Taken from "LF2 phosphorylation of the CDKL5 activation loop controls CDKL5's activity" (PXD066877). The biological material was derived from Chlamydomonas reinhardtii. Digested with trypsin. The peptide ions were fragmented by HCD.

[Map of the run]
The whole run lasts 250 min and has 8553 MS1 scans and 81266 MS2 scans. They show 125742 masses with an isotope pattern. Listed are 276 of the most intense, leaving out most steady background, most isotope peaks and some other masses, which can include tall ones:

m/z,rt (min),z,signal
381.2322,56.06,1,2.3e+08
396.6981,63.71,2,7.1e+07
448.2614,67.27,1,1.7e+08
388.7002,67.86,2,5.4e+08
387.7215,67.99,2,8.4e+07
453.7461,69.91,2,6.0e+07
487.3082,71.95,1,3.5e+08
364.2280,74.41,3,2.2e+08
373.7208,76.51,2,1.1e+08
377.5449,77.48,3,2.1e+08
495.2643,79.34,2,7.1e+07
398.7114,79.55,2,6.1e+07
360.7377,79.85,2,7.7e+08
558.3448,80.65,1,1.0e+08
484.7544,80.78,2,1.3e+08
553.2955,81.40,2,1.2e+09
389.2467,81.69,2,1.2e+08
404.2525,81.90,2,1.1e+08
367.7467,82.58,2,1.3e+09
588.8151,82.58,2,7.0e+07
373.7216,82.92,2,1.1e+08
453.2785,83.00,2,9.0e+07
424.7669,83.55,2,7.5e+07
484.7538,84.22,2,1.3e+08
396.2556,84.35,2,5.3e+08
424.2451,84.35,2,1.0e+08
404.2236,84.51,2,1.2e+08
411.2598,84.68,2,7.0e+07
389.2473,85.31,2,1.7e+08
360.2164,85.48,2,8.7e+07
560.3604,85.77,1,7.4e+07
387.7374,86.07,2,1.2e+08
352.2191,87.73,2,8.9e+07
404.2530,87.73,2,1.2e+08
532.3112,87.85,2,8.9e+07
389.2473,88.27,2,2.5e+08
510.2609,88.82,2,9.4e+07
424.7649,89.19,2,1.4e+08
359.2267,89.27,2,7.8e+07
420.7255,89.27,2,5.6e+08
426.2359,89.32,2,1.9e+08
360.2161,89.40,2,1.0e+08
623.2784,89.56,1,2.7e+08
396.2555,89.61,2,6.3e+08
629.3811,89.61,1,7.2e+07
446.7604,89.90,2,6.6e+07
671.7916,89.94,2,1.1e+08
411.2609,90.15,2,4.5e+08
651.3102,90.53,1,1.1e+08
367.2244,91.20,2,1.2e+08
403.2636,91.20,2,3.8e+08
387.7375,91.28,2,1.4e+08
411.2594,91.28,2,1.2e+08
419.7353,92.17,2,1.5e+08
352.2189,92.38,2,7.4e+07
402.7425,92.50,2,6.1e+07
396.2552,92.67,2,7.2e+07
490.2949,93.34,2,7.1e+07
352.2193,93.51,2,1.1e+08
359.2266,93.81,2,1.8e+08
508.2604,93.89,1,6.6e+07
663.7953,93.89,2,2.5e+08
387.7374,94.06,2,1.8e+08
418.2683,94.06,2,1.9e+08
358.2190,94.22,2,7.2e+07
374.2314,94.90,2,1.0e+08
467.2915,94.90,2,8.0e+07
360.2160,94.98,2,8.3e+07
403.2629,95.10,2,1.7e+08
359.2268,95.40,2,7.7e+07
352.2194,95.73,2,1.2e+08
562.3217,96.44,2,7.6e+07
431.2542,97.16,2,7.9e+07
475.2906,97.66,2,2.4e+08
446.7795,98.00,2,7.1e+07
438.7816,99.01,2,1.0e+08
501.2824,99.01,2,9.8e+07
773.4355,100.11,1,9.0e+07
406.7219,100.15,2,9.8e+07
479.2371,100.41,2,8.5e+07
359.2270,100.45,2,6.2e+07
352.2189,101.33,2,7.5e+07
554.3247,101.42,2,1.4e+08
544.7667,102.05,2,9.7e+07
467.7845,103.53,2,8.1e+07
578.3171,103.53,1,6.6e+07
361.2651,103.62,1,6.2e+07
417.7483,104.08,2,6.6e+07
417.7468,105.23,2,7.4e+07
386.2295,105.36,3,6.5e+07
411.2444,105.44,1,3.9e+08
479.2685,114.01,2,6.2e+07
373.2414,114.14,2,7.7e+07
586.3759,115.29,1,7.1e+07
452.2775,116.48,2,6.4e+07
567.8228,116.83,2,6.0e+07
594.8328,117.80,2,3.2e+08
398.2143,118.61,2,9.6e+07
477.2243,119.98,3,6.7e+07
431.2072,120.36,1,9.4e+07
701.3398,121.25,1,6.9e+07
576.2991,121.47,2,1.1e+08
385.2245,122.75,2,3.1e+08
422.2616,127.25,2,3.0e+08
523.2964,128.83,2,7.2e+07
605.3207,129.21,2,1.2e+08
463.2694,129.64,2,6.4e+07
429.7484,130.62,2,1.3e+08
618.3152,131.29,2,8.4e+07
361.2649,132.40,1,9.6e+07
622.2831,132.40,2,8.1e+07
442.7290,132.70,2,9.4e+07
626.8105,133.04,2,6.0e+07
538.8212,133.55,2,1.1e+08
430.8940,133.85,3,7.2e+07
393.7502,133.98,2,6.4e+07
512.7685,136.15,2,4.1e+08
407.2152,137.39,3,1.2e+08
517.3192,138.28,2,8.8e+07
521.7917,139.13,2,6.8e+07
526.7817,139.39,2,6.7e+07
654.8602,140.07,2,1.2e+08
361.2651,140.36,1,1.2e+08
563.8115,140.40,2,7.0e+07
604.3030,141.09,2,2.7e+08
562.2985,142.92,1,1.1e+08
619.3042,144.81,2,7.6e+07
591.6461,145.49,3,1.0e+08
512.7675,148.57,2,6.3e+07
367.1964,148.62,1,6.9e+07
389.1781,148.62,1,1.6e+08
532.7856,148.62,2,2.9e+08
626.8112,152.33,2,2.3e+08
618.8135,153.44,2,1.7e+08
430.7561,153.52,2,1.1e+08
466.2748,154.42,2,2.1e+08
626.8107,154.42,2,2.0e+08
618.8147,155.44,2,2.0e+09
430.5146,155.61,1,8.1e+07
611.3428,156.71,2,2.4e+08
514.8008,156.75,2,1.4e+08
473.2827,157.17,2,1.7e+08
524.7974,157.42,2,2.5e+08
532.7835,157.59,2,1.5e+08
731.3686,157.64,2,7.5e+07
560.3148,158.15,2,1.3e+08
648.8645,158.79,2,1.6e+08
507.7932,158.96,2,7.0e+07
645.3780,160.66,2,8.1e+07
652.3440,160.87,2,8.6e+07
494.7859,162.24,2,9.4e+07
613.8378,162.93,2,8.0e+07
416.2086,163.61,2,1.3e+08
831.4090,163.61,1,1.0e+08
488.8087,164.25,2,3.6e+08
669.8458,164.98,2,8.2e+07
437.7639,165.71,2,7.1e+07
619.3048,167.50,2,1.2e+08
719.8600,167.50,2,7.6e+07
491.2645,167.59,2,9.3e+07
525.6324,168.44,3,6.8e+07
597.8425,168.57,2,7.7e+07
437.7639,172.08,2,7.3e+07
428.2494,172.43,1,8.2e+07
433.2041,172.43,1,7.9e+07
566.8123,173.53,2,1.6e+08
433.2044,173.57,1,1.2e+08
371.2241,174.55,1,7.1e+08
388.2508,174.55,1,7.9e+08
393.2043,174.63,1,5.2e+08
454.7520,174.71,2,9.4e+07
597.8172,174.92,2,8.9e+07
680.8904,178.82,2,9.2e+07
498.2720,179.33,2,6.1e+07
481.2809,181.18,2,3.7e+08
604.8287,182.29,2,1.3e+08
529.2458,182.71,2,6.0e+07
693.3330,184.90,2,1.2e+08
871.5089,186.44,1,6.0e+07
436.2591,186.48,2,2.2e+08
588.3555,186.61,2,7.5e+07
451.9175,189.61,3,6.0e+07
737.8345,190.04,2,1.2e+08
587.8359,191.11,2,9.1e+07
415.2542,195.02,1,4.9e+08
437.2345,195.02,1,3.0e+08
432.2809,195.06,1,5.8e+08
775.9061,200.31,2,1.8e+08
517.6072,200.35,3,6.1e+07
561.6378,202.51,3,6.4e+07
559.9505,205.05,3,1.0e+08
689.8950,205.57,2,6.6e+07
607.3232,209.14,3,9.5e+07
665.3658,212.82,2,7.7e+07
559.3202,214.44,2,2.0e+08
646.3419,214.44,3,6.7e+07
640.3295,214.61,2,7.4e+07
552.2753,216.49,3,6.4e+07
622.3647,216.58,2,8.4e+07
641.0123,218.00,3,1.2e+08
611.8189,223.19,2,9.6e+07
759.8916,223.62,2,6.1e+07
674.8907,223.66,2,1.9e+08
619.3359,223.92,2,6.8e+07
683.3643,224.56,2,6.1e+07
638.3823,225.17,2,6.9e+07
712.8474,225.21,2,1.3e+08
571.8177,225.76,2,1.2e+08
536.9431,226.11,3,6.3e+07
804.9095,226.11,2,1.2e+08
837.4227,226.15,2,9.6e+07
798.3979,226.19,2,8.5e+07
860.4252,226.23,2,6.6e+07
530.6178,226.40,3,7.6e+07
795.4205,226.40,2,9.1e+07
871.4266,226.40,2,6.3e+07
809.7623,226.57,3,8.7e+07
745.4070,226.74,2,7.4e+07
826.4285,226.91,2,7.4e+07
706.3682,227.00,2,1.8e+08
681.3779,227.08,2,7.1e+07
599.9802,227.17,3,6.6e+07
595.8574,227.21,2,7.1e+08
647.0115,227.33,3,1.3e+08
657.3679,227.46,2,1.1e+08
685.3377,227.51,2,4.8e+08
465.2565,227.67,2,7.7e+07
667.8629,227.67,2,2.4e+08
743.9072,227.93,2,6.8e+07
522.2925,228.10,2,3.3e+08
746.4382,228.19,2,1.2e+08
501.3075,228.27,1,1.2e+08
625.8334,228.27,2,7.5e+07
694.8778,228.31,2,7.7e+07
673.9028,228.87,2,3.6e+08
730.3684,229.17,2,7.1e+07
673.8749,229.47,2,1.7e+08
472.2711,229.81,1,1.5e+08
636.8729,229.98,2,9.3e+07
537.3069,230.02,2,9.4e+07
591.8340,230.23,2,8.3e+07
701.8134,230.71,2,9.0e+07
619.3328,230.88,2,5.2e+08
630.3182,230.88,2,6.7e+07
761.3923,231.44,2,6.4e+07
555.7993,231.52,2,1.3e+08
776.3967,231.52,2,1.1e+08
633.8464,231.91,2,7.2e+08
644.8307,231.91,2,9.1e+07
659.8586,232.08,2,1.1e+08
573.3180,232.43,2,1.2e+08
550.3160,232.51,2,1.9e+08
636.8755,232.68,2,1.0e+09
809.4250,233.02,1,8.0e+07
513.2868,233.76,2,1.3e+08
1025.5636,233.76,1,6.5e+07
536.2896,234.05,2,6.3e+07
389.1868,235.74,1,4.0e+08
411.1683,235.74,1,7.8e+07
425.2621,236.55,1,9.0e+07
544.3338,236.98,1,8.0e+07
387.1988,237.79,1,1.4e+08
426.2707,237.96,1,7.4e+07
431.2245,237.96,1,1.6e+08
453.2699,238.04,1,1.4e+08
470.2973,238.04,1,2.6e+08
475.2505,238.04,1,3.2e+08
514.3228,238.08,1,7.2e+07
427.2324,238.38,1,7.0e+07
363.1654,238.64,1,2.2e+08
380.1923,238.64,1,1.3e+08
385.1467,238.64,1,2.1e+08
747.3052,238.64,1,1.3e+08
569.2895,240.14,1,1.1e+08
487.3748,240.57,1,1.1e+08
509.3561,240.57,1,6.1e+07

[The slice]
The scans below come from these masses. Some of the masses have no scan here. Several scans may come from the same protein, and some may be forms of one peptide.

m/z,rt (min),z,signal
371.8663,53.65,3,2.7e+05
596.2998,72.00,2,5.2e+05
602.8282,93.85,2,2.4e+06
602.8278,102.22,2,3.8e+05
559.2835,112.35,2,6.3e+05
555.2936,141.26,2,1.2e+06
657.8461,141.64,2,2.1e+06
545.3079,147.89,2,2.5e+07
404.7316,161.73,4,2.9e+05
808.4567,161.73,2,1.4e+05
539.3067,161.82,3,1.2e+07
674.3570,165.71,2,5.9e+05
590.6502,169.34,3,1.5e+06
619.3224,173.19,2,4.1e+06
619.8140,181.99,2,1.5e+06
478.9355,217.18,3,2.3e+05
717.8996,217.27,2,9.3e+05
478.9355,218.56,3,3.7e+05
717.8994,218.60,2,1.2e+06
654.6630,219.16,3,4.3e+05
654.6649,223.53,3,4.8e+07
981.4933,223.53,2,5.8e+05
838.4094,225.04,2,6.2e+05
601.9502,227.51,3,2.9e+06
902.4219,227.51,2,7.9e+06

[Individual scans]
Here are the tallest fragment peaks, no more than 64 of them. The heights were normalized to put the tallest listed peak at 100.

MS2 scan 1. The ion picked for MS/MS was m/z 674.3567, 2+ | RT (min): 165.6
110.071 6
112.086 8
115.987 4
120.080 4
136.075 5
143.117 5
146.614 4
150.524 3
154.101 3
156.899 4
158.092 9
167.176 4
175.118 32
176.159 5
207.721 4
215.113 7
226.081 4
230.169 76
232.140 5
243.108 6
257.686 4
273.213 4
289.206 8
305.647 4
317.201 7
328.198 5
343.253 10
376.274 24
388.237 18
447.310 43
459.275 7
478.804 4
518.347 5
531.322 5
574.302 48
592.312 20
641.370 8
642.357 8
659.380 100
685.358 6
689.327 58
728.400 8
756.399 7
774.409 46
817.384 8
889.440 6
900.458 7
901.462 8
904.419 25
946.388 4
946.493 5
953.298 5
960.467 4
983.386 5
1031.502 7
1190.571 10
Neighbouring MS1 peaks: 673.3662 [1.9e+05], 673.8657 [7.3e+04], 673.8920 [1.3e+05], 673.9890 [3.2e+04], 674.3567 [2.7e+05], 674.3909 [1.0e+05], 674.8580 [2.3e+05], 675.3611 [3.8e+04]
Peptide: [+229.1629]-SAADN[+0.9840]QSVLGR
Match probability: 0.99
Protein: MIR domain-containing protein (CHLRE_16g665450v5, A0A2K3CTW4)
Marked peaks:
  175.118 y1
  232.140 y2
  531.322 y5
  659.380 y6
  774.409 y7
  889.440 y8
  960.467 y9
  1031.502 y10
  317.201 b1
  388.237 b2
  459.275 b3
  574.302 b4
  689.327 b5
  817.384 b6
  904.419 b7
  158.092 y1-NH3
  215.113 y2-NH3
  328.198 y3-NH3
  641.370 y6-H2O
  642.357 y6-NH3
  756.399 y7-H2O
  289.206 a1
  112.086 immonium R-NH3
  230.169 cleaved tag

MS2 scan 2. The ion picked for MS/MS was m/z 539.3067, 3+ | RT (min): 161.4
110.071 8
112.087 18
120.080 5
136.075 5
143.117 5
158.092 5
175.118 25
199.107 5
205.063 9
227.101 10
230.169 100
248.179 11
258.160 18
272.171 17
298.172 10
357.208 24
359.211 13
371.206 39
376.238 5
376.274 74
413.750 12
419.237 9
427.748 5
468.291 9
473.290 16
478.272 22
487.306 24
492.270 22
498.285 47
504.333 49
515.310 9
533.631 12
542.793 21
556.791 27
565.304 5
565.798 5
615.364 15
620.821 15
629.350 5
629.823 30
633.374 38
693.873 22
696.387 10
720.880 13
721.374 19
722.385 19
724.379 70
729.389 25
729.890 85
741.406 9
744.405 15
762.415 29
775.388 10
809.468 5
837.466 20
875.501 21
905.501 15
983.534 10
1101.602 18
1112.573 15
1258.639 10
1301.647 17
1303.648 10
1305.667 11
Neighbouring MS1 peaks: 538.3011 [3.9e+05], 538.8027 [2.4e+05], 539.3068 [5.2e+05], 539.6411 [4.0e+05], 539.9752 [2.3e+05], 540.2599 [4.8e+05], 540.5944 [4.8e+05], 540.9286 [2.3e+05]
Peptide: [+229.1629]-ERPELEEQK[+229.1629]
Match probability: 0.99
Protein: Cytoplasmic dynein 2 heavy chain 1 (DHC1B, Q9SMH5)
Marked peaks:
  376.274 y1
  504.333 y2
  633.374 y3
  762.415 y4
  875.501 y5
  1101.602 y7
  629.350 y8++
  359.211 b1
  515.310 b2
  258.160 b2++
  741.406 b4
  371.206 b4++
  427.748 b5++
  983.534 b6
  492.270 b6++
  1112.573 b7
  556.791 b7++
  620.821 b8++
  487.306 y2-NH3
  615.364 y3-H2O
  744.405 y4-H2O
  542.793 y7-NH3++
  498.285 b2-NH3
  298.172 b3-NH3++
  724.379 b4-NH3
  837.466 b5-NH3
  419.237 b5-NH3++
  533.631 precursor-NH3+++
  199.107 int PE-CO
  227.101 int PE
  112.087 immonium R-NH3
  230.169 cleaved tag

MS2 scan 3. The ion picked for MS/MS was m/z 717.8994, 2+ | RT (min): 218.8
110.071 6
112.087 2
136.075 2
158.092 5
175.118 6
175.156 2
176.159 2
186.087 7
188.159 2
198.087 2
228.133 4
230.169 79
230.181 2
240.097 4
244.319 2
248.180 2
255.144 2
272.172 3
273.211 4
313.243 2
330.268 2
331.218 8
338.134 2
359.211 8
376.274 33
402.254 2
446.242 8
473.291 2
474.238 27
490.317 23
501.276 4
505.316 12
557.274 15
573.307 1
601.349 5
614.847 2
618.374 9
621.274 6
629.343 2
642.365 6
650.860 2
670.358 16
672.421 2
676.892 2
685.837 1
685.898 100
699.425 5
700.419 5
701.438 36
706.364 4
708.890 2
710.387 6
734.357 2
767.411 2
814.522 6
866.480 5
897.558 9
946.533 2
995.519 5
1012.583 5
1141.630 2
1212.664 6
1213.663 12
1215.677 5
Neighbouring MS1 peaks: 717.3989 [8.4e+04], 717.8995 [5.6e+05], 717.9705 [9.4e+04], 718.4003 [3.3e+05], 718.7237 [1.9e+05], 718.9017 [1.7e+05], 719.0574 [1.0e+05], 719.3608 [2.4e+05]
Peptide: [+229.1629]-EDM[+15.9949]LPVEK[+229.1629]
Match probability: 0.99
Protein: MIR domain-containing protein (CHLRE_16g665450v5, A0A2K3CTW4)
Marked peaks:
  376.274 y1
  505.316 y2
  701.438 y4
  814.522 y5
  359.211 b1
  474.238 b2
  621.274 b3
  734.357 b4
  897.558 y6-CH4SO
  1012.583 y7-CH4SO
  557.274 b3-CH4SO
  670.358 b4-CH4SO
  767.411 b5-CH4SO
  866.480 b6-CH4SO
  995.519 b7-CH4SO
  331.218 a1
  446.242 a2
  706.364 a4
  685.898 precursor-CH4SO++
  708.890 precursor-H2O++
  230.169 cleaved tag

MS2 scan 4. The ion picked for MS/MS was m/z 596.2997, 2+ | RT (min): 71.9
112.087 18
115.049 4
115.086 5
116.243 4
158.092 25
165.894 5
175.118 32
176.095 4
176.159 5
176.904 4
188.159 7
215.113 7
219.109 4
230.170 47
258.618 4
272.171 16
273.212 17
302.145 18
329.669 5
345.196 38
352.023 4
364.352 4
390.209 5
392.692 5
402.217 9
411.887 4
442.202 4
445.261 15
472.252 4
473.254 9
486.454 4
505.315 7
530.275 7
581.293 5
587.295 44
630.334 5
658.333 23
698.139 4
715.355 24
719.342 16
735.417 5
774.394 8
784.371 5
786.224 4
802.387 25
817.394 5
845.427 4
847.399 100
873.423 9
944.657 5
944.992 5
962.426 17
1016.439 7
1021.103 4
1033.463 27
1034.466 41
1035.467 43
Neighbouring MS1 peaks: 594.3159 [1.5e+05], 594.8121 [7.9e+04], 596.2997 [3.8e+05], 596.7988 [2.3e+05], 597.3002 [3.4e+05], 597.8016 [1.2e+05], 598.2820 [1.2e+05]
Peptide: [+229.1629]-DGAGGAGSASGR
Match probability: 0.99
Protein: non-specific serine/threonine protein kinase (CHLRE_02g107800v5, A0A2K3E2S1)
Marked peaks:
  175.118 y1
  390.209 y4
  719.342 y9
  847.399 y11
  345.196 b1
  402.217 b2
  473.254 b3
  530.275 b4
  587.295 b5
  658.333 b6
  715.355 b7
  802.387 b8
  873.423 b9
  158.092 y1-NH3
  215.113 y2-NH3
  302.145 y3-NH3
  784.371 b8-H2O
  445.261 a3
  774.394 a8
  845.427 a9
  115.049 int GG
  112.087 immonium R-NH3
  230.170 cleaved tag

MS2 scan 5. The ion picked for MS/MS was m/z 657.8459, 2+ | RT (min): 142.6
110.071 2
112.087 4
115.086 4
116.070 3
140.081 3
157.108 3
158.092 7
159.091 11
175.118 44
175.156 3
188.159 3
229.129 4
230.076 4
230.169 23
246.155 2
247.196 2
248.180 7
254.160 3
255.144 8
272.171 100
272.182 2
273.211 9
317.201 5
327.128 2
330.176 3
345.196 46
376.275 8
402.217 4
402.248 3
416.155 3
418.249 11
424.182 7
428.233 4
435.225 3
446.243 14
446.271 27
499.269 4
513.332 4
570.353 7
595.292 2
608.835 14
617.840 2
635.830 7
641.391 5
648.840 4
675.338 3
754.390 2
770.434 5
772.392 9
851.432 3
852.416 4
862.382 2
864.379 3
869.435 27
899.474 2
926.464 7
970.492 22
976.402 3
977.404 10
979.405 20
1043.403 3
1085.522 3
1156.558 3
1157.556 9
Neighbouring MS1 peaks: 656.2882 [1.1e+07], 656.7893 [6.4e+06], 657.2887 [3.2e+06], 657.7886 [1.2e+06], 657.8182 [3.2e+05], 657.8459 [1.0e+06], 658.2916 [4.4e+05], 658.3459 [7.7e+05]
Peptide: [+229.1629]-DTPPGGDVTAR
Match probability: 0.99
Protein: Cytoplasmic dynein 2 heavy chain 1 (DHC1B, Q9SMH5)
Marked peaks:
  175.118 y1
  246.155 y2
  446.271 y4
  675.338 y7
  772.392 y8
  435.225 y9++
  970.492 y10
  345.196 b1
  446.243 b2
  754.390 b6
  157.108 y1-H2O
  158.092 y1-NH3
  229.129 y2-NH3
  330.176 y3-NH3
  851.432 y9-H2O
  852.416 y9-NH3
  428.233 b2-H2O
  317.201 a1
  418.249 a2
  648.840 precursor-H2O++
  230.076 int GGD
  327.128 int PGGD
  424.182 int PPGGD
  112.087 immonium R-NH3
  230.169 cleaved tag

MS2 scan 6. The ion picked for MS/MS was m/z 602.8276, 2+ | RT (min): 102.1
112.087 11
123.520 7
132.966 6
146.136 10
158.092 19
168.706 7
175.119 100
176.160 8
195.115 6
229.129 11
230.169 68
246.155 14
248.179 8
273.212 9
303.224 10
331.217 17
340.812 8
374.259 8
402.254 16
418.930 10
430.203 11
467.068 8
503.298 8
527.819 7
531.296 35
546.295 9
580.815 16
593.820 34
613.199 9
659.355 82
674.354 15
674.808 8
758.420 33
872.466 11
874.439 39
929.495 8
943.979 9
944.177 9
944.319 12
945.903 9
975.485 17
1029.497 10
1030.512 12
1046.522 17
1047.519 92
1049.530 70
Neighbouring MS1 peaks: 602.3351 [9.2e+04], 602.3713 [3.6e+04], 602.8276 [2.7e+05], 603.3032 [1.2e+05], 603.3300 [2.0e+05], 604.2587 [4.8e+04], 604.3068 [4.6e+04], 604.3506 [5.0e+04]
Peptide: [+229.1629]-TAQ[+0.9840]QVNSAR
Match probability: 0.99
Protein: Cytoplasmic dynein 2 heavy chain 1 (DHC1B, Q9SMH5)
Marked peaks:
  175.119 y1
  246.155 y2
  546.295 y5
  674.354 y6
  874.439 y8
  331.217 b1
  402.254 b2
  531.296 b3
  659.355 b4
  758.420 b5
  872.466 b6
  158.092 y1-NH3
  229.129 y2-NH3
  430.203 y4-NH3
  303.224 a1
  374.259 a2
  503.298 a3
  593.820 precursor-H2O++
  112.087 immonium R-NH3
  230.169 cleaved tag

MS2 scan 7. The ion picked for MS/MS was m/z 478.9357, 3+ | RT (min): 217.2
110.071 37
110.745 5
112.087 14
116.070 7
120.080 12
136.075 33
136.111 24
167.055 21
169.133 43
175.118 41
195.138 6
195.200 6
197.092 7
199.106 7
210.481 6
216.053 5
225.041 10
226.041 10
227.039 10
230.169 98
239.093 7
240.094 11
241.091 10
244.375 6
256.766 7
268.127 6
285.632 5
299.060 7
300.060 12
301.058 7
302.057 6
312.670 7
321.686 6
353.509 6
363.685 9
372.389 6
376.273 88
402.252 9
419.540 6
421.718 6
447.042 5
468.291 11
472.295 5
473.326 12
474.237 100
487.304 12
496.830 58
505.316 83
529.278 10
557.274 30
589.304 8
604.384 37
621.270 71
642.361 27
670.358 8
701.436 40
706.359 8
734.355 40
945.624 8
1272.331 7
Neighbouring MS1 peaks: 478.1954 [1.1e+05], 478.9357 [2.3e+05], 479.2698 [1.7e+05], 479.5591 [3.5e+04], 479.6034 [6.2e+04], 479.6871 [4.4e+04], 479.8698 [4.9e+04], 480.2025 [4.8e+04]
The same neutral mass as scan 3, at another charge, but 2 min earlier. The peaks in common include that scan's b2, b3, b4, y1, y2 and y4.
Peptide: [+229.1629]-EDM[+15.9949]LPVEK[+229.1629]
Match probability: 0.99
Protein: MIR domain-containing protein (CHLRE_16g665450v5, A0A2K3CTW4)
Marked peaks:
  376.273 y1
  505.316 y2
  604.384 y3
  701.436 y4
  474.237 b2
  621.270 b3
  734.355 b4
  487.304 y2-H2O
  557.274 b3-CH4SO
  670.358 b4-CH4SO
  706.359 a4
  230.169 cleaved tag

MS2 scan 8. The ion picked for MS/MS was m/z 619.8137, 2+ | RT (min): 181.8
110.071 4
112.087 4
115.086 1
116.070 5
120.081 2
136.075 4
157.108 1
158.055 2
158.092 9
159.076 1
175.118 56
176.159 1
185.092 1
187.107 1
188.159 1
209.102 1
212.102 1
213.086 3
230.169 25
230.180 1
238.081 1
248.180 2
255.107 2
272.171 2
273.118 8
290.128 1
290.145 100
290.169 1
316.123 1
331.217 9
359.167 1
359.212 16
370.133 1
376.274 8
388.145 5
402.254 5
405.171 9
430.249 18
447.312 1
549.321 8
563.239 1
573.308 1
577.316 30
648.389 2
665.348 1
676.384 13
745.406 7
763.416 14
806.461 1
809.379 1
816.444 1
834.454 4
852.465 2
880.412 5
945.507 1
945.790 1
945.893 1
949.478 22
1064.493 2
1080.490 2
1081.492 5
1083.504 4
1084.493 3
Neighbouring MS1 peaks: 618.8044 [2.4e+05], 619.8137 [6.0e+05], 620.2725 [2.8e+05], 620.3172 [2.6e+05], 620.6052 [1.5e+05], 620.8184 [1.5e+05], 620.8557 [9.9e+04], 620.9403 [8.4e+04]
Peptide: [+229.1629]-EAFVSAN[+0.9840]DR
Match probability: 0.99
Protein: MIR domain-containing protein (CHLRE_16g665450v5, A0A2K3CTW4)
Marked peaks:
  175.118 y1
  290.145 y2
  405.171 y3
  563.239 y5
  809.379 y7
  880.412 y8
  359.212 b1
  430.249 b2
  577.316 b3
  676.384 b4
  763.416 b5
  834.454 b6
  949.478 b7
  157.108 y1-H2O
  158.092 y1-NH3
  273.118 y2-NH3
  388.145 y3-NH3
  745.406 b5-H2O
  816.444 b6-H2O
  331.217 a1
  402.254 a2
  549.321 a3
  648.389 a4
  806.461 a6
  159.076 int SA
  187.107 int VS
  112.087 immonium R-NH3
  120.081 immonium F
  230.169 cleaved tag

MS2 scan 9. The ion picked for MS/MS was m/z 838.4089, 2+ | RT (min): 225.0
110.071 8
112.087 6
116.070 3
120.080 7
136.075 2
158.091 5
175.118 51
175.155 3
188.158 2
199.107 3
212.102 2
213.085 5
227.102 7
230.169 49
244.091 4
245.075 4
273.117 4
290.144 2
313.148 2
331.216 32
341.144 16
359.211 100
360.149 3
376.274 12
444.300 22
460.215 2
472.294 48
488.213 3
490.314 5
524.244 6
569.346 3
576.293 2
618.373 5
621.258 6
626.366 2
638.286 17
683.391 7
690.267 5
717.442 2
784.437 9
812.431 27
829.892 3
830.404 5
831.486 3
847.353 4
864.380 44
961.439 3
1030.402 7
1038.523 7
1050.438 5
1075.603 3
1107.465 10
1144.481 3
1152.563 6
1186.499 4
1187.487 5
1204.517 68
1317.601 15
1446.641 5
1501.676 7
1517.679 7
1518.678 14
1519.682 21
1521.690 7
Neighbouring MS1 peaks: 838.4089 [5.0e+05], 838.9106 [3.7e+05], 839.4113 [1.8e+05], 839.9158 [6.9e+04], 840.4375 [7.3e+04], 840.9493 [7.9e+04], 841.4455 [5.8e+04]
Peptide: [+229.1629]-ELPGGEPENFSDR
Match probability: 0.99
Protein: Thiol methyltransferase 2 (CHLRE_04g215600v5, A0A2K3DTR3)
Marked peaks:
  175.118 y1
  290.144 y2
  524.244 y4
  638.286 y5
  864.380 y7
  1050.438 y9
  1107.465 y10
  1204.517 y11
  1317.601 y12
  359.211 b1
  472.294 b2
  569.346 b3
  626.366 b4
  683.391 b5
  812.431 b6
  1038.523 b8
  1152.563 b9
  158.091 y1-NH3
  273.117 y2-NH3
  360.149 y3-NH3
  621.258 y5-NH3
  847.353 y7-NH3
  488.213 y8-H2O++
  1186.499 y11-H2O
  1187.487 y11-NH3
  331.216 a1
  444.300 a2
  784.437 a6
  829.892 precursor-NH3++
  199.107 int EP-CO
  212.102 int PGG
  227.102 int EP
  244.091 int EN
  341.144 int PEN
  690.267 int PENFSD
  112.087 immonium R-NH3
  120.080 immonium F
  230.169 cleaved tag

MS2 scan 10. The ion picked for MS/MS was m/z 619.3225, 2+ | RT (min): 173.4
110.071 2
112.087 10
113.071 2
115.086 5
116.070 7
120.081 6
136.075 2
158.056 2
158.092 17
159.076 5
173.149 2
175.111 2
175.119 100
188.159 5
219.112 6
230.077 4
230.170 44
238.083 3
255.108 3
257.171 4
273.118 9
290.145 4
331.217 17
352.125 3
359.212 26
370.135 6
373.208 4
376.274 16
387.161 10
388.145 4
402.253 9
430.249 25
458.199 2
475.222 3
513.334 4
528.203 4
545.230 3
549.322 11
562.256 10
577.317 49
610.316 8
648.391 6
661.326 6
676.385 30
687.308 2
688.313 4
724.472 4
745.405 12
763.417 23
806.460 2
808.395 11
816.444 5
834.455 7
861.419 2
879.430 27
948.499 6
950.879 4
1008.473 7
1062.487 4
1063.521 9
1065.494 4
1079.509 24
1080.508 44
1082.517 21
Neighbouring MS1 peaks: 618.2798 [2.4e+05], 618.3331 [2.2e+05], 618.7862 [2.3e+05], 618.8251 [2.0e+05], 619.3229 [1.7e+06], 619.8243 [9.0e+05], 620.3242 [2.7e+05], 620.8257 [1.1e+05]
Relative to scan 8, the neutral mass is about 0.98 Da lighter. The peaks in common include scan 8's b1, b2, b3, b4, b5, b6, y1 and y2. Moved by the same mass: that scan's b7 to 948.499, y5 to 562.256, y7 to 808.395, y8 to 879.430.
Peptide: [+229.1629]-EAFVSANDR
Match probability: 0.99
Protein: MIR domain-containing protein (CHLRE_16g665450v5, A0A2K3CTW4)
Marked peaks:
  175.119 y1
  290.145 y2
  475.222 y4
  562.256 y5
  661.326 y6
  808.395 y7
  879.430 y8
  359.212 b1
  430.249 b2
  577.317 b3
  676.385 b4
  763.417 b5
  834.455 b6
  948.499 b7
  1063.521 b8
  158.092 y1-NH3
  273.118 y2-NH3
  387.161 y3-NH3
  458.199 y4-NH3
  545.230 y5-NH3
  861.419 y8-H2O
  745.405 b5-H2O
  816.444 b6-H2O
  331.217 a1
  402.253 a2
  549.322 a3
  648.391 a4
  806.460 a6
  610.316 precursor-H2O++
  159.076 int SA
  219.112 int AF
  230.077 int ND
  388.145 int SAND
  112.087 immonium R-NH3
  120.081 immonium F
  230.170 cleaved tag

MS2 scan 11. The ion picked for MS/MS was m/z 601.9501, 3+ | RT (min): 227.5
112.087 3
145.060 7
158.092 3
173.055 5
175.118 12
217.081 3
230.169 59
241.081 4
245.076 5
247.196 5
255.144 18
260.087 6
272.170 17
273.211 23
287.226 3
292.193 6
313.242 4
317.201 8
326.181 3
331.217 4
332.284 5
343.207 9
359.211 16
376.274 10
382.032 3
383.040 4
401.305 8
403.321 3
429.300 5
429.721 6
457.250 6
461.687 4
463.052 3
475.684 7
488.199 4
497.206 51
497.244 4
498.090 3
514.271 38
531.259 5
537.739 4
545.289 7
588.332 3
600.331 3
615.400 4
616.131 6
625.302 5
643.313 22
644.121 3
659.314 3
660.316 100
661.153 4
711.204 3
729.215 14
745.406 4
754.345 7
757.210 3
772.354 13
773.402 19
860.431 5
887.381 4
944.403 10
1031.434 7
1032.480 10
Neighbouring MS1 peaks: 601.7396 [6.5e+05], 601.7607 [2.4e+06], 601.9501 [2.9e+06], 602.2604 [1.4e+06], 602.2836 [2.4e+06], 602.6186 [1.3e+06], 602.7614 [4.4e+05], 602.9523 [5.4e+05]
Peptide: [+229.1629]-EWDLSGDEEGNAPR
Match probability: 0.99
Protein: MIR domain-containing protein (CHLRE_16g665450v5, A0A2K3CTW4)
Marked peaks:
  175.118 y1
  272.170 y2
  343.207 y3
  457.250 y4
  514.271 y5
  643.313 y6
  772.354 y7
  887.381 y8
  944.403 y9
  1031.434 y10
  359.211 b1
  545.289 b2
  660.316 b3
  773.402 b4
  860.431 b5
  1032.480 b7
  158.092 y1-NH3
  255.144 y2-NH3
  326.181 y3-NH3
  497.244 y5-NH3
  625.302 y6-H2O
  754.345 y7-H2O
  331.217 a1
  745.406 a4
  145.060 int SG
  173.055 int GD
  217.081 int DE-CO
  245.076 int DE
  260.087 int SGD
  112.087 immonium R-NH3
  230.169 cleaved tag

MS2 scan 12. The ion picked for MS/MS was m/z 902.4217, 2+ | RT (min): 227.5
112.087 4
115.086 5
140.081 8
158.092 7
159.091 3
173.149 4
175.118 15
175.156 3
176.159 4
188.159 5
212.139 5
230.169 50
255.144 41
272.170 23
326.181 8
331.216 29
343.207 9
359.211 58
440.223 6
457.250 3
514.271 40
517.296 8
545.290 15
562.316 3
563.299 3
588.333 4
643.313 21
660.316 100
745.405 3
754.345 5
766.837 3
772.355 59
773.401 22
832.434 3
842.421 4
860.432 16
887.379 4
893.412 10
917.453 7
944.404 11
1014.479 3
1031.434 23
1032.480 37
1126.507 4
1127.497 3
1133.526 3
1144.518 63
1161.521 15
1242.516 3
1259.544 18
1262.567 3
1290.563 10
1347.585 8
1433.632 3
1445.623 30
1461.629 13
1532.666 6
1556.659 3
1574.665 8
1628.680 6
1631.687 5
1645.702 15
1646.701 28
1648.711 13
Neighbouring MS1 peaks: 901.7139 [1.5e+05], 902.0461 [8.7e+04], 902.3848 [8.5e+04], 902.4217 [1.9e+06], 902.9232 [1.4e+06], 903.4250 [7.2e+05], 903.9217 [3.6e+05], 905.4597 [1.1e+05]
The same neutral mass as scan 11, at another charge and at about the same time. Shared peaks include scan 11's y3, y4, y5, y6, y7, y8, y9 and y10.
Peptide: [+229.1629]-EWDLSGDEEGNAPR
Match probability: 0.99
Protein: MIR domain-containing protein (CHLRE_16g665450v5, A0A2K3CTW4)
Marked peaks:
  175.118 y1
  272.170 y2
  343.207 y3
  457.250 y4
  514.271 y5
  643.313 y6
  772.355 y7
  887.379 y8
  944.404 y9
  1031.434 y10
  1144.518 y11
  1259.544 y12
  1445.623 y13
  359.211 b1
  545.290 b2
  660.316 b3
  773.401 b4
  860.432 b5
  917.453 b6
  1032.480 b7
  1161.521 b8
  1290.563 b9
  1347.585 b10
  1461.629 b11
  1532.666 b12
  158.092 y1-NH3
  255.144 y2-NH3
  326.181 y3-NH3
  440.223 y4-NH3
  754.345 y7-H2O
  1126.507 y11-H2O
  1127.497 y11-NH3
  1242.516 y12-NH3
  842.421 b5-H2O
  331.216 a1
  517.296 a2
  745.405 a4
  832.434 a5
  1133.526 a8
  1262.567 a9
  1433.632 a11
  893.412 precursor-H2O++
  112.087 immonium R-NH3
  159.091 immonium W
  230.169 cleaved tag

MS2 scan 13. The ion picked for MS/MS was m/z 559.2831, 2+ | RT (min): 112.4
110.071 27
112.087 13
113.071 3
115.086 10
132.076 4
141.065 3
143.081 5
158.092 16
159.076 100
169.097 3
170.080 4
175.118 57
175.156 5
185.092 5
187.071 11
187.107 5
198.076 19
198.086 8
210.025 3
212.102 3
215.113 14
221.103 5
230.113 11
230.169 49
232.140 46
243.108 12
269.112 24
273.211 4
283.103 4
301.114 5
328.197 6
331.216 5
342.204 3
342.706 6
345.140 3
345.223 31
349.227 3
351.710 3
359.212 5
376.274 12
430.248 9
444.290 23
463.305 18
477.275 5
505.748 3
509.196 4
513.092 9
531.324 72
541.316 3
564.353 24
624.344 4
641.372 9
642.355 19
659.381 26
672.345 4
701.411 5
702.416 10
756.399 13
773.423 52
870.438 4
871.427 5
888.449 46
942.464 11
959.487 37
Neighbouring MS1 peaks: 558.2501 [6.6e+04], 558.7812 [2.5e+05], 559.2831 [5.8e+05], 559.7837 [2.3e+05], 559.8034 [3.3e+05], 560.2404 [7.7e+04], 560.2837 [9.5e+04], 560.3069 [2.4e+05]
Compared with scan 1, the neutral mass is about 230.15 Da lighter. Shared peaks include scan 1's y1, y2, y5 and y6.
Peptide: SAADNQSVLGR
Match probability: 0.99
Protein: MIR domain-containing protein (CHLRE_16g665450v5, A0A2K3CTW4)
Marked peaks:
  175.118 y1
  232.140 y2
  345.223 y3
  444.290 y4
  531.324 y5
  659.381 y6
  773.423 y7
  888.449 y8
  959.487 y9
  159.076 b2
  230.113 b3
  345.140 b4
  158.092 y1-NH3
  215.113 y2-NH3
  328.197 y3-NH3
  641.372 y6-H2O
  642.355 y6-NH3
  756.399 y7-NH3
  870.438 y8-H2O
  871.427 y8-NH3
  942.464 y9-NH3
  141.065 b2-H2O
  212.102 b3-H2O
  115.086 int AA-CO
  143.081 int AA
  169.097 int SV-H2O
  187.071 int AD
  187.107 int SV
  243.108 int NQ
  301.114 int ADN
  112.087 immonium R-NH3

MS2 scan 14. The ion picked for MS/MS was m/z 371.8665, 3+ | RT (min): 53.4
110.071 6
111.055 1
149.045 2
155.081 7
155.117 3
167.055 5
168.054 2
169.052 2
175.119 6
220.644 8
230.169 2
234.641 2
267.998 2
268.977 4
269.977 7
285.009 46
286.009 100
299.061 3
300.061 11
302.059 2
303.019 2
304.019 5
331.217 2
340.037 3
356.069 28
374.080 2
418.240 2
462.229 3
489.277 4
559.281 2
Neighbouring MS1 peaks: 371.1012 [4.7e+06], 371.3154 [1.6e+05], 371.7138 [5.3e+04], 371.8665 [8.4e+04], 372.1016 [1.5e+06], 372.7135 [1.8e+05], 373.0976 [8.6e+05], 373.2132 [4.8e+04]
Peptide: [+229.1629]-THSPGTER
Match probability: 0.85
Protein: non-specific serine/threonine protein kinase (CHLRE_02g107800v5, A0A2K3E2S1)
Marked peaks:
  175.119 y1
  462.229 y4
  559.281 y5
  331.217 b1
  234.641 b2++
  110.071 immonium H
  230.169 cleaved tag

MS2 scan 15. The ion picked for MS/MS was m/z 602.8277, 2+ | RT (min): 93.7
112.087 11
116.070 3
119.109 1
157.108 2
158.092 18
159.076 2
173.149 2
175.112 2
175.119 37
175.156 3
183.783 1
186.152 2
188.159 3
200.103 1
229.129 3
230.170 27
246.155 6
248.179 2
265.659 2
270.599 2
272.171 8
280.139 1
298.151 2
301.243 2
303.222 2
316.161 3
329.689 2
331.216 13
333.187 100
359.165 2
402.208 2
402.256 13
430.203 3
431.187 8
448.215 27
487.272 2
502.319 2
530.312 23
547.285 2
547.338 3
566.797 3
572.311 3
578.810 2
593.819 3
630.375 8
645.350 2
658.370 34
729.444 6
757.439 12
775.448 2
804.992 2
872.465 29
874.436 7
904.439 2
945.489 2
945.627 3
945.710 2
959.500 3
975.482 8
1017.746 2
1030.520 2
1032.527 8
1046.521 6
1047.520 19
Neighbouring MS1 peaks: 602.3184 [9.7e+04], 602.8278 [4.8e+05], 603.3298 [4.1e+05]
Same precursor as scan 6, but 8 min earlier. A modification may sit on another residue here, which would move the fragments between the two sites. Shared peaks include scan 6's b1, b2, b6, y1, y2 and y8.
Peptide: [+229.1629]-TAQQVN[+0.9840]SAR
Match probability: 0.99
Protein: Cytoplasmic dynein 2 heavy chain 1 (DHC1B, Q9SMH5)
Marked peaks:
  175.119 y1
  246.155 y2
  333.187 y3
  448.215 y4
  547.285 y5
  874.436 y8
  331.216 b1
  402.256 b2
  530.312 b3
  658.370 b4
  757.439 b5
  872.465 b6
  959.500 b7
  157.108 y1-H2O
  158.092 y1-NH3
  229.129 y2-NH3
  316.161 y3-NH3
  430.203 y4-H2O
  431.187 y4-NH3
  303.222 a1
  502.319 a3
  630.375 a4
  729.444 a5
  593.819 precursor-H2O++
  159.076 int SA
  200.103 int AQ
  112.087 immonium R-NH3
  230.170 cleaved tag

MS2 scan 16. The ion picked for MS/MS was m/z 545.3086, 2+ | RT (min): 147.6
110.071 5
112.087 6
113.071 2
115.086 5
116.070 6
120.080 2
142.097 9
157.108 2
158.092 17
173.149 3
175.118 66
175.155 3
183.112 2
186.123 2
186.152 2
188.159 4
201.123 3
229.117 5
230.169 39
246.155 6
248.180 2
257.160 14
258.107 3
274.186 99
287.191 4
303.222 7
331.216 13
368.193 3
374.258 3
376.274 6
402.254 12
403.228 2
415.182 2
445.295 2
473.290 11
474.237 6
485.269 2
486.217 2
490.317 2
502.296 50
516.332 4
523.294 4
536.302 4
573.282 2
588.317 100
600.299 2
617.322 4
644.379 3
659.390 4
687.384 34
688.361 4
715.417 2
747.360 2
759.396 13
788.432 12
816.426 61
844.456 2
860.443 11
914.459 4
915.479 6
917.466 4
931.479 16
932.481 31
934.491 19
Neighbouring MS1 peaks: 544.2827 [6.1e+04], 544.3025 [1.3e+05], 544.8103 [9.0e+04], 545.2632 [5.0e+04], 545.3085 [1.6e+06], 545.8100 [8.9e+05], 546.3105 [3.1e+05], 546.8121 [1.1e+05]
Peptide: [+229.1629]-TAADVEVR
Match probability: 0.99
Protein: MIR domain-containing protein (CHLRE_16g665450v5, A0A2K3CTW4)
Marked peaks:
  175.118 y1
  274.186 y2
  403.228 y3
  502.296 y4
  617.322 y5
  688.361 y6
  759.396 y7
  331.216 b1
  402.254 b2
  473.290 b3
  588.317 b4
  687.384 b5
  816.426 b6
  157.108 y1-H2O
  158.092 y1-NH3
  257.160 y2-NH3
  485.269 y4-NH3
  600.299 y5-NH3
  303.222 a1
  374.258 a2
  445.295 a3
  659.390 a5
  788.432 a6
  536.302 precursor-H2O++
  201.123 int VE-CO
  229.117 int VE
  258.107 int AAD
  415.182 int ADVE
  112.087 immonium R-NH3
  230.169 cleaved tag
Probably mixed in: [+229.1629]-LATEAEAR (2+, m/z 545.31): y2 246.155, b4 644.379, b5 715.417, y7 747.360, b6 844.456

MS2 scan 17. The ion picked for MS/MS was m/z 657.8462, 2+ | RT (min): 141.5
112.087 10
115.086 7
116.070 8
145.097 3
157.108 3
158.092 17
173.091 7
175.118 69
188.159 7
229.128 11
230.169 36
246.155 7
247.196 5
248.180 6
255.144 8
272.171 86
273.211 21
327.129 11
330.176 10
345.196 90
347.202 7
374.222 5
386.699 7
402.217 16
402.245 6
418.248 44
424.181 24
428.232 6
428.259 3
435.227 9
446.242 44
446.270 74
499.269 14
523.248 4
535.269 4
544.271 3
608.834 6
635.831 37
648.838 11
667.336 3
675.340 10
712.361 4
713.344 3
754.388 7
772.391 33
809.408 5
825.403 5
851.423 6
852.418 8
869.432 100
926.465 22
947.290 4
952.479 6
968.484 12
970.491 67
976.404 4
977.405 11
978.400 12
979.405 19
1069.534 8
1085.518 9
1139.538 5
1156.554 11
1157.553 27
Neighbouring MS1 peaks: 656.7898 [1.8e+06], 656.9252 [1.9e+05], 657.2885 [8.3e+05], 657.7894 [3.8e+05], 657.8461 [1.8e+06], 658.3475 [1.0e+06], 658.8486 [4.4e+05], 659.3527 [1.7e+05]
The same precursor as scan 5. The peaks in common include scan 5's b6, y1, y2, y4, y7, y8, y9++ and y10.
Peptide: [+229.1629]-DTPPGGDVTAR
Match probability: 0.99
Protein: Cytoplasmic dynein 2 heavy chain 1 (DHC1B, Q9SMH5)
Marked peaks:
  175.118 y1
  246.155 y2
  347.202 y3
  446.270 y4
  675.340 y7
  772.391 y8
  386.699 y8++
  435.227 y9++
  970.491 y10
  345.196 b1
  446.242 b2
  754.388 b6
  968.484 b8
  1069.534 b9
  157.108 y1-H2O
  158.092 y1-NH3
  229.128 y2-NH3
  330.176 y3-NH3
  428.259 y4-H2O
  544.271 y5-NH3
  852.418 y9-NH3
  952.479 y10-H2O
  428.232 b2-H2O
  418.248 a2
  648.838 precursor-H2O++
  145.097 int TA-CO
  173.091 int TA
  327.129 int PGGD
  424.181 int PPGGD
  523.248 int PPGGDV
  112.087 immonium R-NH3
  230.169 cleaved tag

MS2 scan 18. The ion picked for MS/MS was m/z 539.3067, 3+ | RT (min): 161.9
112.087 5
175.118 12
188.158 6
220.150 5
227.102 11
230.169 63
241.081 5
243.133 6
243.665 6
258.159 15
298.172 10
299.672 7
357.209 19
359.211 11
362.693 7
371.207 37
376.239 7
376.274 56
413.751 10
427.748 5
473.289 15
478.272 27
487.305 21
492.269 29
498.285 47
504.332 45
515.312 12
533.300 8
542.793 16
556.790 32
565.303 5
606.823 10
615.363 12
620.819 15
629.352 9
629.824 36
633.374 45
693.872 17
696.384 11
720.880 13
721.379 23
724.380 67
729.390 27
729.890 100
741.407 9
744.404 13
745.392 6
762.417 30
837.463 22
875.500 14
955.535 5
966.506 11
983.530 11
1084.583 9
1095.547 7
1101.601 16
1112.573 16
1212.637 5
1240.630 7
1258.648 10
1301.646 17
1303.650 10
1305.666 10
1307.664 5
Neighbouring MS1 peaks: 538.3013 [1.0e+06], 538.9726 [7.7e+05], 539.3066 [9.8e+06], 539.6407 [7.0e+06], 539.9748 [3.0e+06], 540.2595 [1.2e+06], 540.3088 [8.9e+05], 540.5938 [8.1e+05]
Same precursor as scan 2. Shared peaks include scan 2's b8++, y1, y2, y3, y4, y5, y7 and y8++.
Peptide: [+229.1629]-ERPELEEQK[+229.1629]
Match probability: 0.99
Protein: Cytoplasmic dynein 2 heavy chain 1 (DHC1B, Q9SMH5)
Marked peaks:
  376.274 y1
  504.332 y2
  633.374 y3
  762.417 y4
  875.500 y5
  1101.601 y7
  629.352 y8++
  359.211 b1
  515.312 b2
  258.159 b2++
  741.407 b4
  371.207 b4++
  427.748 b5++
  983.530 b6
  492.269 b6++
  1112.573 b7
  556.790 b7++
  1240.630 b8
  620.819 b8++
  487.305 y2-NH3
  615.363 y3-H2O
  744.404 y4-H2O
  745.392 y4-NH3
  542.793 y7-NH3++
  498.285 b2-NH3
  298.172 b3-NH3++
  724.380 b4-NH3
  362.693 b4-NH3++
  837.463 b5-NH3
  966.506 b6-NH3
  1095.547 b7-NH3
  955.535 a6
  1084.583 a7
  1212.637 a8
  533.300 precursor-H2O+++
  227.102 int PE
  243.133 int EL
  112.087 immonium R-NH3
  230.169 cleaved tag

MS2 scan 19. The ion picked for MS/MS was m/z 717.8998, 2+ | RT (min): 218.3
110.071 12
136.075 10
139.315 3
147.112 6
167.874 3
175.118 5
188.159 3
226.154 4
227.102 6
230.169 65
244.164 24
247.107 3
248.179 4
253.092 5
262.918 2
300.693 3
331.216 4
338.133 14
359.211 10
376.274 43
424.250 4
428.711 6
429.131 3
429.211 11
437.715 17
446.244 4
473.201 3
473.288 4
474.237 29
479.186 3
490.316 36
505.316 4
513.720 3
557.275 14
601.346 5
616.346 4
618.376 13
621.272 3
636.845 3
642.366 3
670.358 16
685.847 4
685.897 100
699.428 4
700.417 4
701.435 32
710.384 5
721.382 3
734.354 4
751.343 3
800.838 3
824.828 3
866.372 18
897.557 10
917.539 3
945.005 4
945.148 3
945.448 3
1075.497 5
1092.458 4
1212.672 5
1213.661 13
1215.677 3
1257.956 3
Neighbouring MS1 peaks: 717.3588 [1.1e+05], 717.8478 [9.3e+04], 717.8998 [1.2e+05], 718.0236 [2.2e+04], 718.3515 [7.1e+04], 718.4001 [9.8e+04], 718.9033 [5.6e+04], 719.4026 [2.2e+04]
Same neutral mass as scan 7, at another charge. The peaks in common include that scan's b2, b3, b4, y1, y2 and y4.
Peptide: [+229.1629]-EDM[+15.9949]LPVEK[+229.1629]
Match probability: 0.99
Protein: MIR domain-containing protein (CHLRE_16g665450v5, A0A2K3CTW4)
Marked peaks:
  376.274 y1
  505.316 y2
  701.435 y4
  359.211 b1
  474.237 b2
  621.272 b3
  734.354 b4
  897.557 y6-CH4SO
  557.275 b3-CH4SO
  670.358 b4-CH4SO
  331.216 a1
  446.244 a2
  685.897 precursor-CH4SO++
  473.201 int DM[+15.9949]LP
  230.169 cleaved tag

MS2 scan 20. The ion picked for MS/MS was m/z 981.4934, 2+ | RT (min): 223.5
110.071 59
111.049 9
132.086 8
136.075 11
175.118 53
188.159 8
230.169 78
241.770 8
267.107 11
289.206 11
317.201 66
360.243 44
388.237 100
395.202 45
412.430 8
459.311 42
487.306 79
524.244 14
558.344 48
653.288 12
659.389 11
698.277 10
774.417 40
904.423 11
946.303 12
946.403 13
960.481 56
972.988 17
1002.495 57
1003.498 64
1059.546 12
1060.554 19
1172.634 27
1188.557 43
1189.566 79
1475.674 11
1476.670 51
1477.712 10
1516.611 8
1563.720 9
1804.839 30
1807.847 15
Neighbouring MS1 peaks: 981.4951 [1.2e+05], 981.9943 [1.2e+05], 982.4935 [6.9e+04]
Peptide: [+229.1629]-SAVATDADVLHEEGYR
Match probability: 0.99
Protein: MIR domain-containing protein (CHLRE_16g665450v5, A0A2K3CTW4)
Marked peaks:
  175.118 y1
  395.202 y3
  524.244 y4
  653.288 y5
  1002.495 y8
  1188.557 y10
  1475.674 y13
  317.201 b1
  388.237 b2
  487.306 b3
  558.344 b4
  659.389 b5
  774.417 b6
  960.481 b8
  1059.546 b9
  1172.634 b10
  289.206 a1
  360.243 a2
  459.311 a3
  267.107 int HE
  110.071 immonium H
  136.075 immonium Y
  230.169 cleaved tag
  1003.498 y8 isotope

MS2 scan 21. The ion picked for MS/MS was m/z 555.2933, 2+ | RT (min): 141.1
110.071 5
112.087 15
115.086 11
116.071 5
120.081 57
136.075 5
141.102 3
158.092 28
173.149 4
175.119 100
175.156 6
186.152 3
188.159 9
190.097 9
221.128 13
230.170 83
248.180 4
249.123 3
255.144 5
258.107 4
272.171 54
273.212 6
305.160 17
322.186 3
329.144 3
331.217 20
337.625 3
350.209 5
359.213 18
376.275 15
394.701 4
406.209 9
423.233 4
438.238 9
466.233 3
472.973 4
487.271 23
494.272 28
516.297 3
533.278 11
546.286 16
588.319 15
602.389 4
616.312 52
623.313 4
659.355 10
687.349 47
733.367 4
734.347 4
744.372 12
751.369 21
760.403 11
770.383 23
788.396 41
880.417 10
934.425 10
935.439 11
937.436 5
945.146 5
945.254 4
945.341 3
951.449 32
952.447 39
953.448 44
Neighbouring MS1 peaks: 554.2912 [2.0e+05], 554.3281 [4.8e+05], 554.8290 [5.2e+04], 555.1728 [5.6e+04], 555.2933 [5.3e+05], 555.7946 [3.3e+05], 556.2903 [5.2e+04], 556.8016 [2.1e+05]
Peptide: [+229.1629]-EQEATFR
Match probability: 0.99
Protein: non-specific serine/threonine protein kinase (CHLRE_02g107800v5, A0A2K3E2S1)
Marked peaks:
  175.119 y1
  322.186 y2
  423.233 y3
  494.272 y4
  623.313 y5
  751.369 y6
  359.213 b1
  487.271 b2
  616.312 b3
  687.349 b4
  788.396 b5
  158.092 y1-NH3
  305.160 y2-NH3
  406.209 y3-NH3
  733.367 y6-H2O
  734.347 y6-NH3
  770.383 b5-H2O
  331.217 a1
  588.319 a3
  659.355 a4
  760.403 a5
  546.286 precursor-H2O++
  221.128 int TF-CO
  249.123 int TF
  258.107 int QE
  329.144 int QEA
  112.087 immonium R-NH3
  120.081 immonium F
  230.170 cleaved tag

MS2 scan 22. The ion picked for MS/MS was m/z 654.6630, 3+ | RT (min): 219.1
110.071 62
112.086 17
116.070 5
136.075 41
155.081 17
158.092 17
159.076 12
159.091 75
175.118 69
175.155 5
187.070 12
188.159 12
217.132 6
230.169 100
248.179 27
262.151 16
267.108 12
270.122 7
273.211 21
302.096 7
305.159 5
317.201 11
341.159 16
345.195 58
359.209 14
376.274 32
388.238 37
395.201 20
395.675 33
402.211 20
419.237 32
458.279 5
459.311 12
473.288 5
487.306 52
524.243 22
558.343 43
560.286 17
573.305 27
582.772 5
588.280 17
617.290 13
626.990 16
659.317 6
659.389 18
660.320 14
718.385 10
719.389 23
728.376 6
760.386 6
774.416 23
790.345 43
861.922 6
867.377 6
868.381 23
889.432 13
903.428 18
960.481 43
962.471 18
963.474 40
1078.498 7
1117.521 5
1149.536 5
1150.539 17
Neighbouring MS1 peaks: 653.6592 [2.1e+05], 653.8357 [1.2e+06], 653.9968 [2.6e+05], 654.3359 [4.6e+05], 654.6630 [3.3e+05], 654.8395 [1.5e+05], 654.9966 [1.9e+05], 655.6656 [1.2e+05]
Same neutral mass as scan 20, in a different charge state, but 4 min earlier. The peaks in common include that scan's b3, b4, b5, b6, b8, y1, y3 and y4.
Peptide: [+229.1629]-SAVATDADVLHEEGYR
Match probability: 0.99
Protein: MIR domain-containing protein (CHLRE_16g665450v5, A0A2K3CTW4)
Marked peaks:
  175.118 y1
  395.201 y3
  524.243 y4
  790.345 y6
  395.675 y6++
  903.428 y7
  1117.521 y9
  317.201 b1
  388.238 b2
  487.306 b3
  558.343 b4
  659.389 b5
  774.416 b6
  960.481 b8
  158.092 y1-NH3
  459.311 a3
  159.076 int DA-CO
  187.070 int DA
  267.108 int HE
  302.096 int DAD
  110.071 immonium H
  112.086 immonium R-NH3
  136.075 immonium Y
  230.169 cleaved tag

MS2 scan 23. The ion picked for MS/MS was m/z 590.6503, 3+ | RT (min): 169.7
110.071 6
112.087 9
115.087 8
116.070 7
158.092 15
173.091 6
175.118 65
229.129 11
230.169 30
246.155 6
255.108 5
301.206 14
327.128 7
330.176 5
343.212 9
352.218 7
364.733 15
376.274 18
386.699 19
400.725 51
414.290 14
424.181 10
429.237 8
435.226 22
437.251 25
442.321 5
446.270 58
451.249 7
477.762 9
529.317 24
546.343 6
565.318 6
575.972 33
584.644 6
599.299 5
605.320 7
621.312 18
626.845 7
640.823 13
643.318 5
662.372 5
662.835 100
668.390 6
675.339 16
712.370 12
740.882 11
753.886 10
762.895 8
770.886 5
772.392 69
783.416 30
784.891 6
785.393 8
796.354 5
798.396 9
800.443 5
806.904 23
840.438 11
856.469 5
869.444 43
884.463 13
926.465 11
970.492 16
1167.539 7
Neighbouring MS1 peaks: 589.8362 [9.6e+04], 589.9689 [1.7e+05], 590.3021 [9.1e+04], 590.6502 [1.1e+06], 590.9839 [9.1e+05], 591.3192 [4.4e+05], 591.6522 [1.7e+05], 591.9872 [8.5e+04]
Compared with scan 17, the neutral mass is about 455.25 Da heavier. Recurring here: that scan's y1, y2, y4, y7, y8, y8++, y9++ and y10. Shifted by that mass: that scan's b1 to 800.443 (b5 here).
Peptide: [+229.1629]-ALDRDTPPGGDVTAR
Match probability: 0.99
Protein: Cytoplasmic dynein 2 heavy chain 1 (DHC1B, Q9SMH5)
Marked peaks:
  175.118 y1
  246.155 y2
  446.270 y4
  675.339 y7
  772.392 y8
  386.699 y8++
  869.444 y9
  435.226 y9++
  970.492 y10
  621.312 y12++
  301.206 b1
  414.290 b2
  529.317 b3
  343.212 b4++
  800.443 b5
  400.725 b5++
  451.249 b6++
  605.320 b10++
  662.835 b11++
  712.370 b12++
  762.895 b13++
  158.092 y1-NH3
  229.129 y2-NH3
  330.176 y3-NH3
  668.390 b4-NH3
  783.416 b5-NH3
  884.463 b6-NH3
  753.886 b13-H2O++
  584.644 precursor-H2O+++
  173.091 int TA
  327.128 int PGGD
  424.181 int PPGGD
  112.087 immonium R-NH3
  230.169 cleaved tag

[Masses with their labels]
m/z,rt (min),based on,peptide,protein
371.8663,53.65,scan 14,[+229.1629]-THSPGTER,non-specific serine/threonine protein kinase (A0A2K3E2S1)
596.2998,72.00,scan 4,[+229.1629]-DGAGGAGSASGR,non-specific serine/threonine protein kinase (A0A2K3E2S1)
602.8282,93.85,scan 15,[+229.1629]-TAQQVN[+0.9840]SAR,DHC1B
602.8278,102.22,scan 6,[+229.1629]-TAQ[+0.9840]QVNSAR,DHC1B
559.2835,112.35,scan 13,SAADNQSVLGR,MIR domain-containing protein (A0A2K3CTW4)
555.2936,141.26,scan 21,[+229.1629]-EQEATFR,non-specific serine/threonine protein kinase (A0A2K3E2S1)
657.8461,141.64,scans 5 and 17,[+229.1629]-DTPPGGDVTAR,DHC1B
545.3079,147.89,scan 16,[+229.1629]-TAADVEVR,MIR domain-containing protein (A0A2K3CTW4)
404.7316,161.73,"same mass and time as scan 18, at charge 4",[+229.1629]-ERPELEEQK[+229.1629],DHC1B
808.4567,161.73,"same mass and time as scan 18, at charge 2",[+229.1629]-ERPELEEQK[+229.1629],DHC1B
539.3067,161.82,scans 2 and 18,[+229.1629]-ERPELEEQK[+229.1629],DHC1B
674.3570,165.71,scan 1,[+229.1629]-SAADN[+0.9840]QSVLGR,MIR domain-containing protein (A0A2K3CTW4)
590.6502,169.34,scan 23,[+229.1629]-ALDRDTPPGGDVTAR,DHC1B
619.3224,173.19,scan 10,[+229.1629]-EAFVSANDR,MIR domain-containing protein (A0A2K3CTW4)
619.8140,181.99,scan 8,[+229.1629]-EAFVSAN[+0.9840]DR,MIR domain-containing protein (A0A2K3CTW4)
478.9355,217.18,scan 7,[+229.1629]-EDM[+15.9949]LPVEK[+229.1629],MIR domain-containing protein (A0A2K3CTW4)
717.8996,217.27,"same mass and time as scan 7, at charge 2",[+229.1629]-EDM[+15.9949]LPVEK[+229.1629],MIR domain-containing protein (A0A2K3CTW4)
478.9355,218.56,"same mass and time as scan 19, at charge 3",[+229.1629]-EDM[+15.9949]LPVEK[+229.1629],MIR domain-containing protein (A0A2K3CTW4)
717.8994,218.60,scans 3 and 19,[+229.1629]-EDM[+15.9949]LPVEK[+229.1629],MIR domain-containing protein (A0A2K3CTW4)
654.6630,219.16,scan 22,[+229.1629]-SAVATDADVLHEEGYR,MIR domain-containing protein (A0A2K3CTW4)
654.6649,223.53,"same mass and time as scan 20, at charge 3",[+229.1629]-SAVATDADVLHEEGYR,MIR domain-containing protein (A0A2K3CTW4)
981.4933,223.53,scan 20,[+229.1629]-SAVATDADVLHEEGYR,MIR domain-containing protein (A0A2K3CTW4)
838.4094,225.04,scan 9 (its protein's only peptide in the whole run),[+229.1629]-ELPGGEPENFSDR,Thiol methyltransferase 2 (A0A2K3DTR3) (rests on one peptide)
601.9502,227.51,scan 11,[+229.1629]-EWDLSGDEEGNAPR,MIR domain-containing protein (A0A2K3CTW4)
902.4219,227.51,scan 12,[+229.1629]-EWDLSGDEEGNAPR,MIR domain-containing protein (A0A2K3CTW4)

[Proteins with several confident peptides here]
- Scans 1, 3, 7, 8, 10, 11, 12, 13, 16, 19, 20 and 22: 6 peptides of MIR domain-containing protein (CHLRE_16g665450v5, A0A2K3CTW4). These scans cover residues 29-37, 180-187, 257-264, 462-477, 875-888 and 978-988 of its 3210 residues.
- Scans 2, 5, 6, 15, 17, 18 and 23: 4 peptides of Cytoplasmic dynein 2 heavy chain 1 (DHC1B, Q9SMH5). These scans cover residues 3430-3438, 3549-3563 and 4016-4024 of its 4334 residues.
- Scans 4, 14 and 21: 3 peptides of non-specific serine/threonine protein kinase (CHLRE_02g107800v5, A0A2K3E2S1). These scans cover residues 454-465, 689-695 and 841-848 of its 870 residues.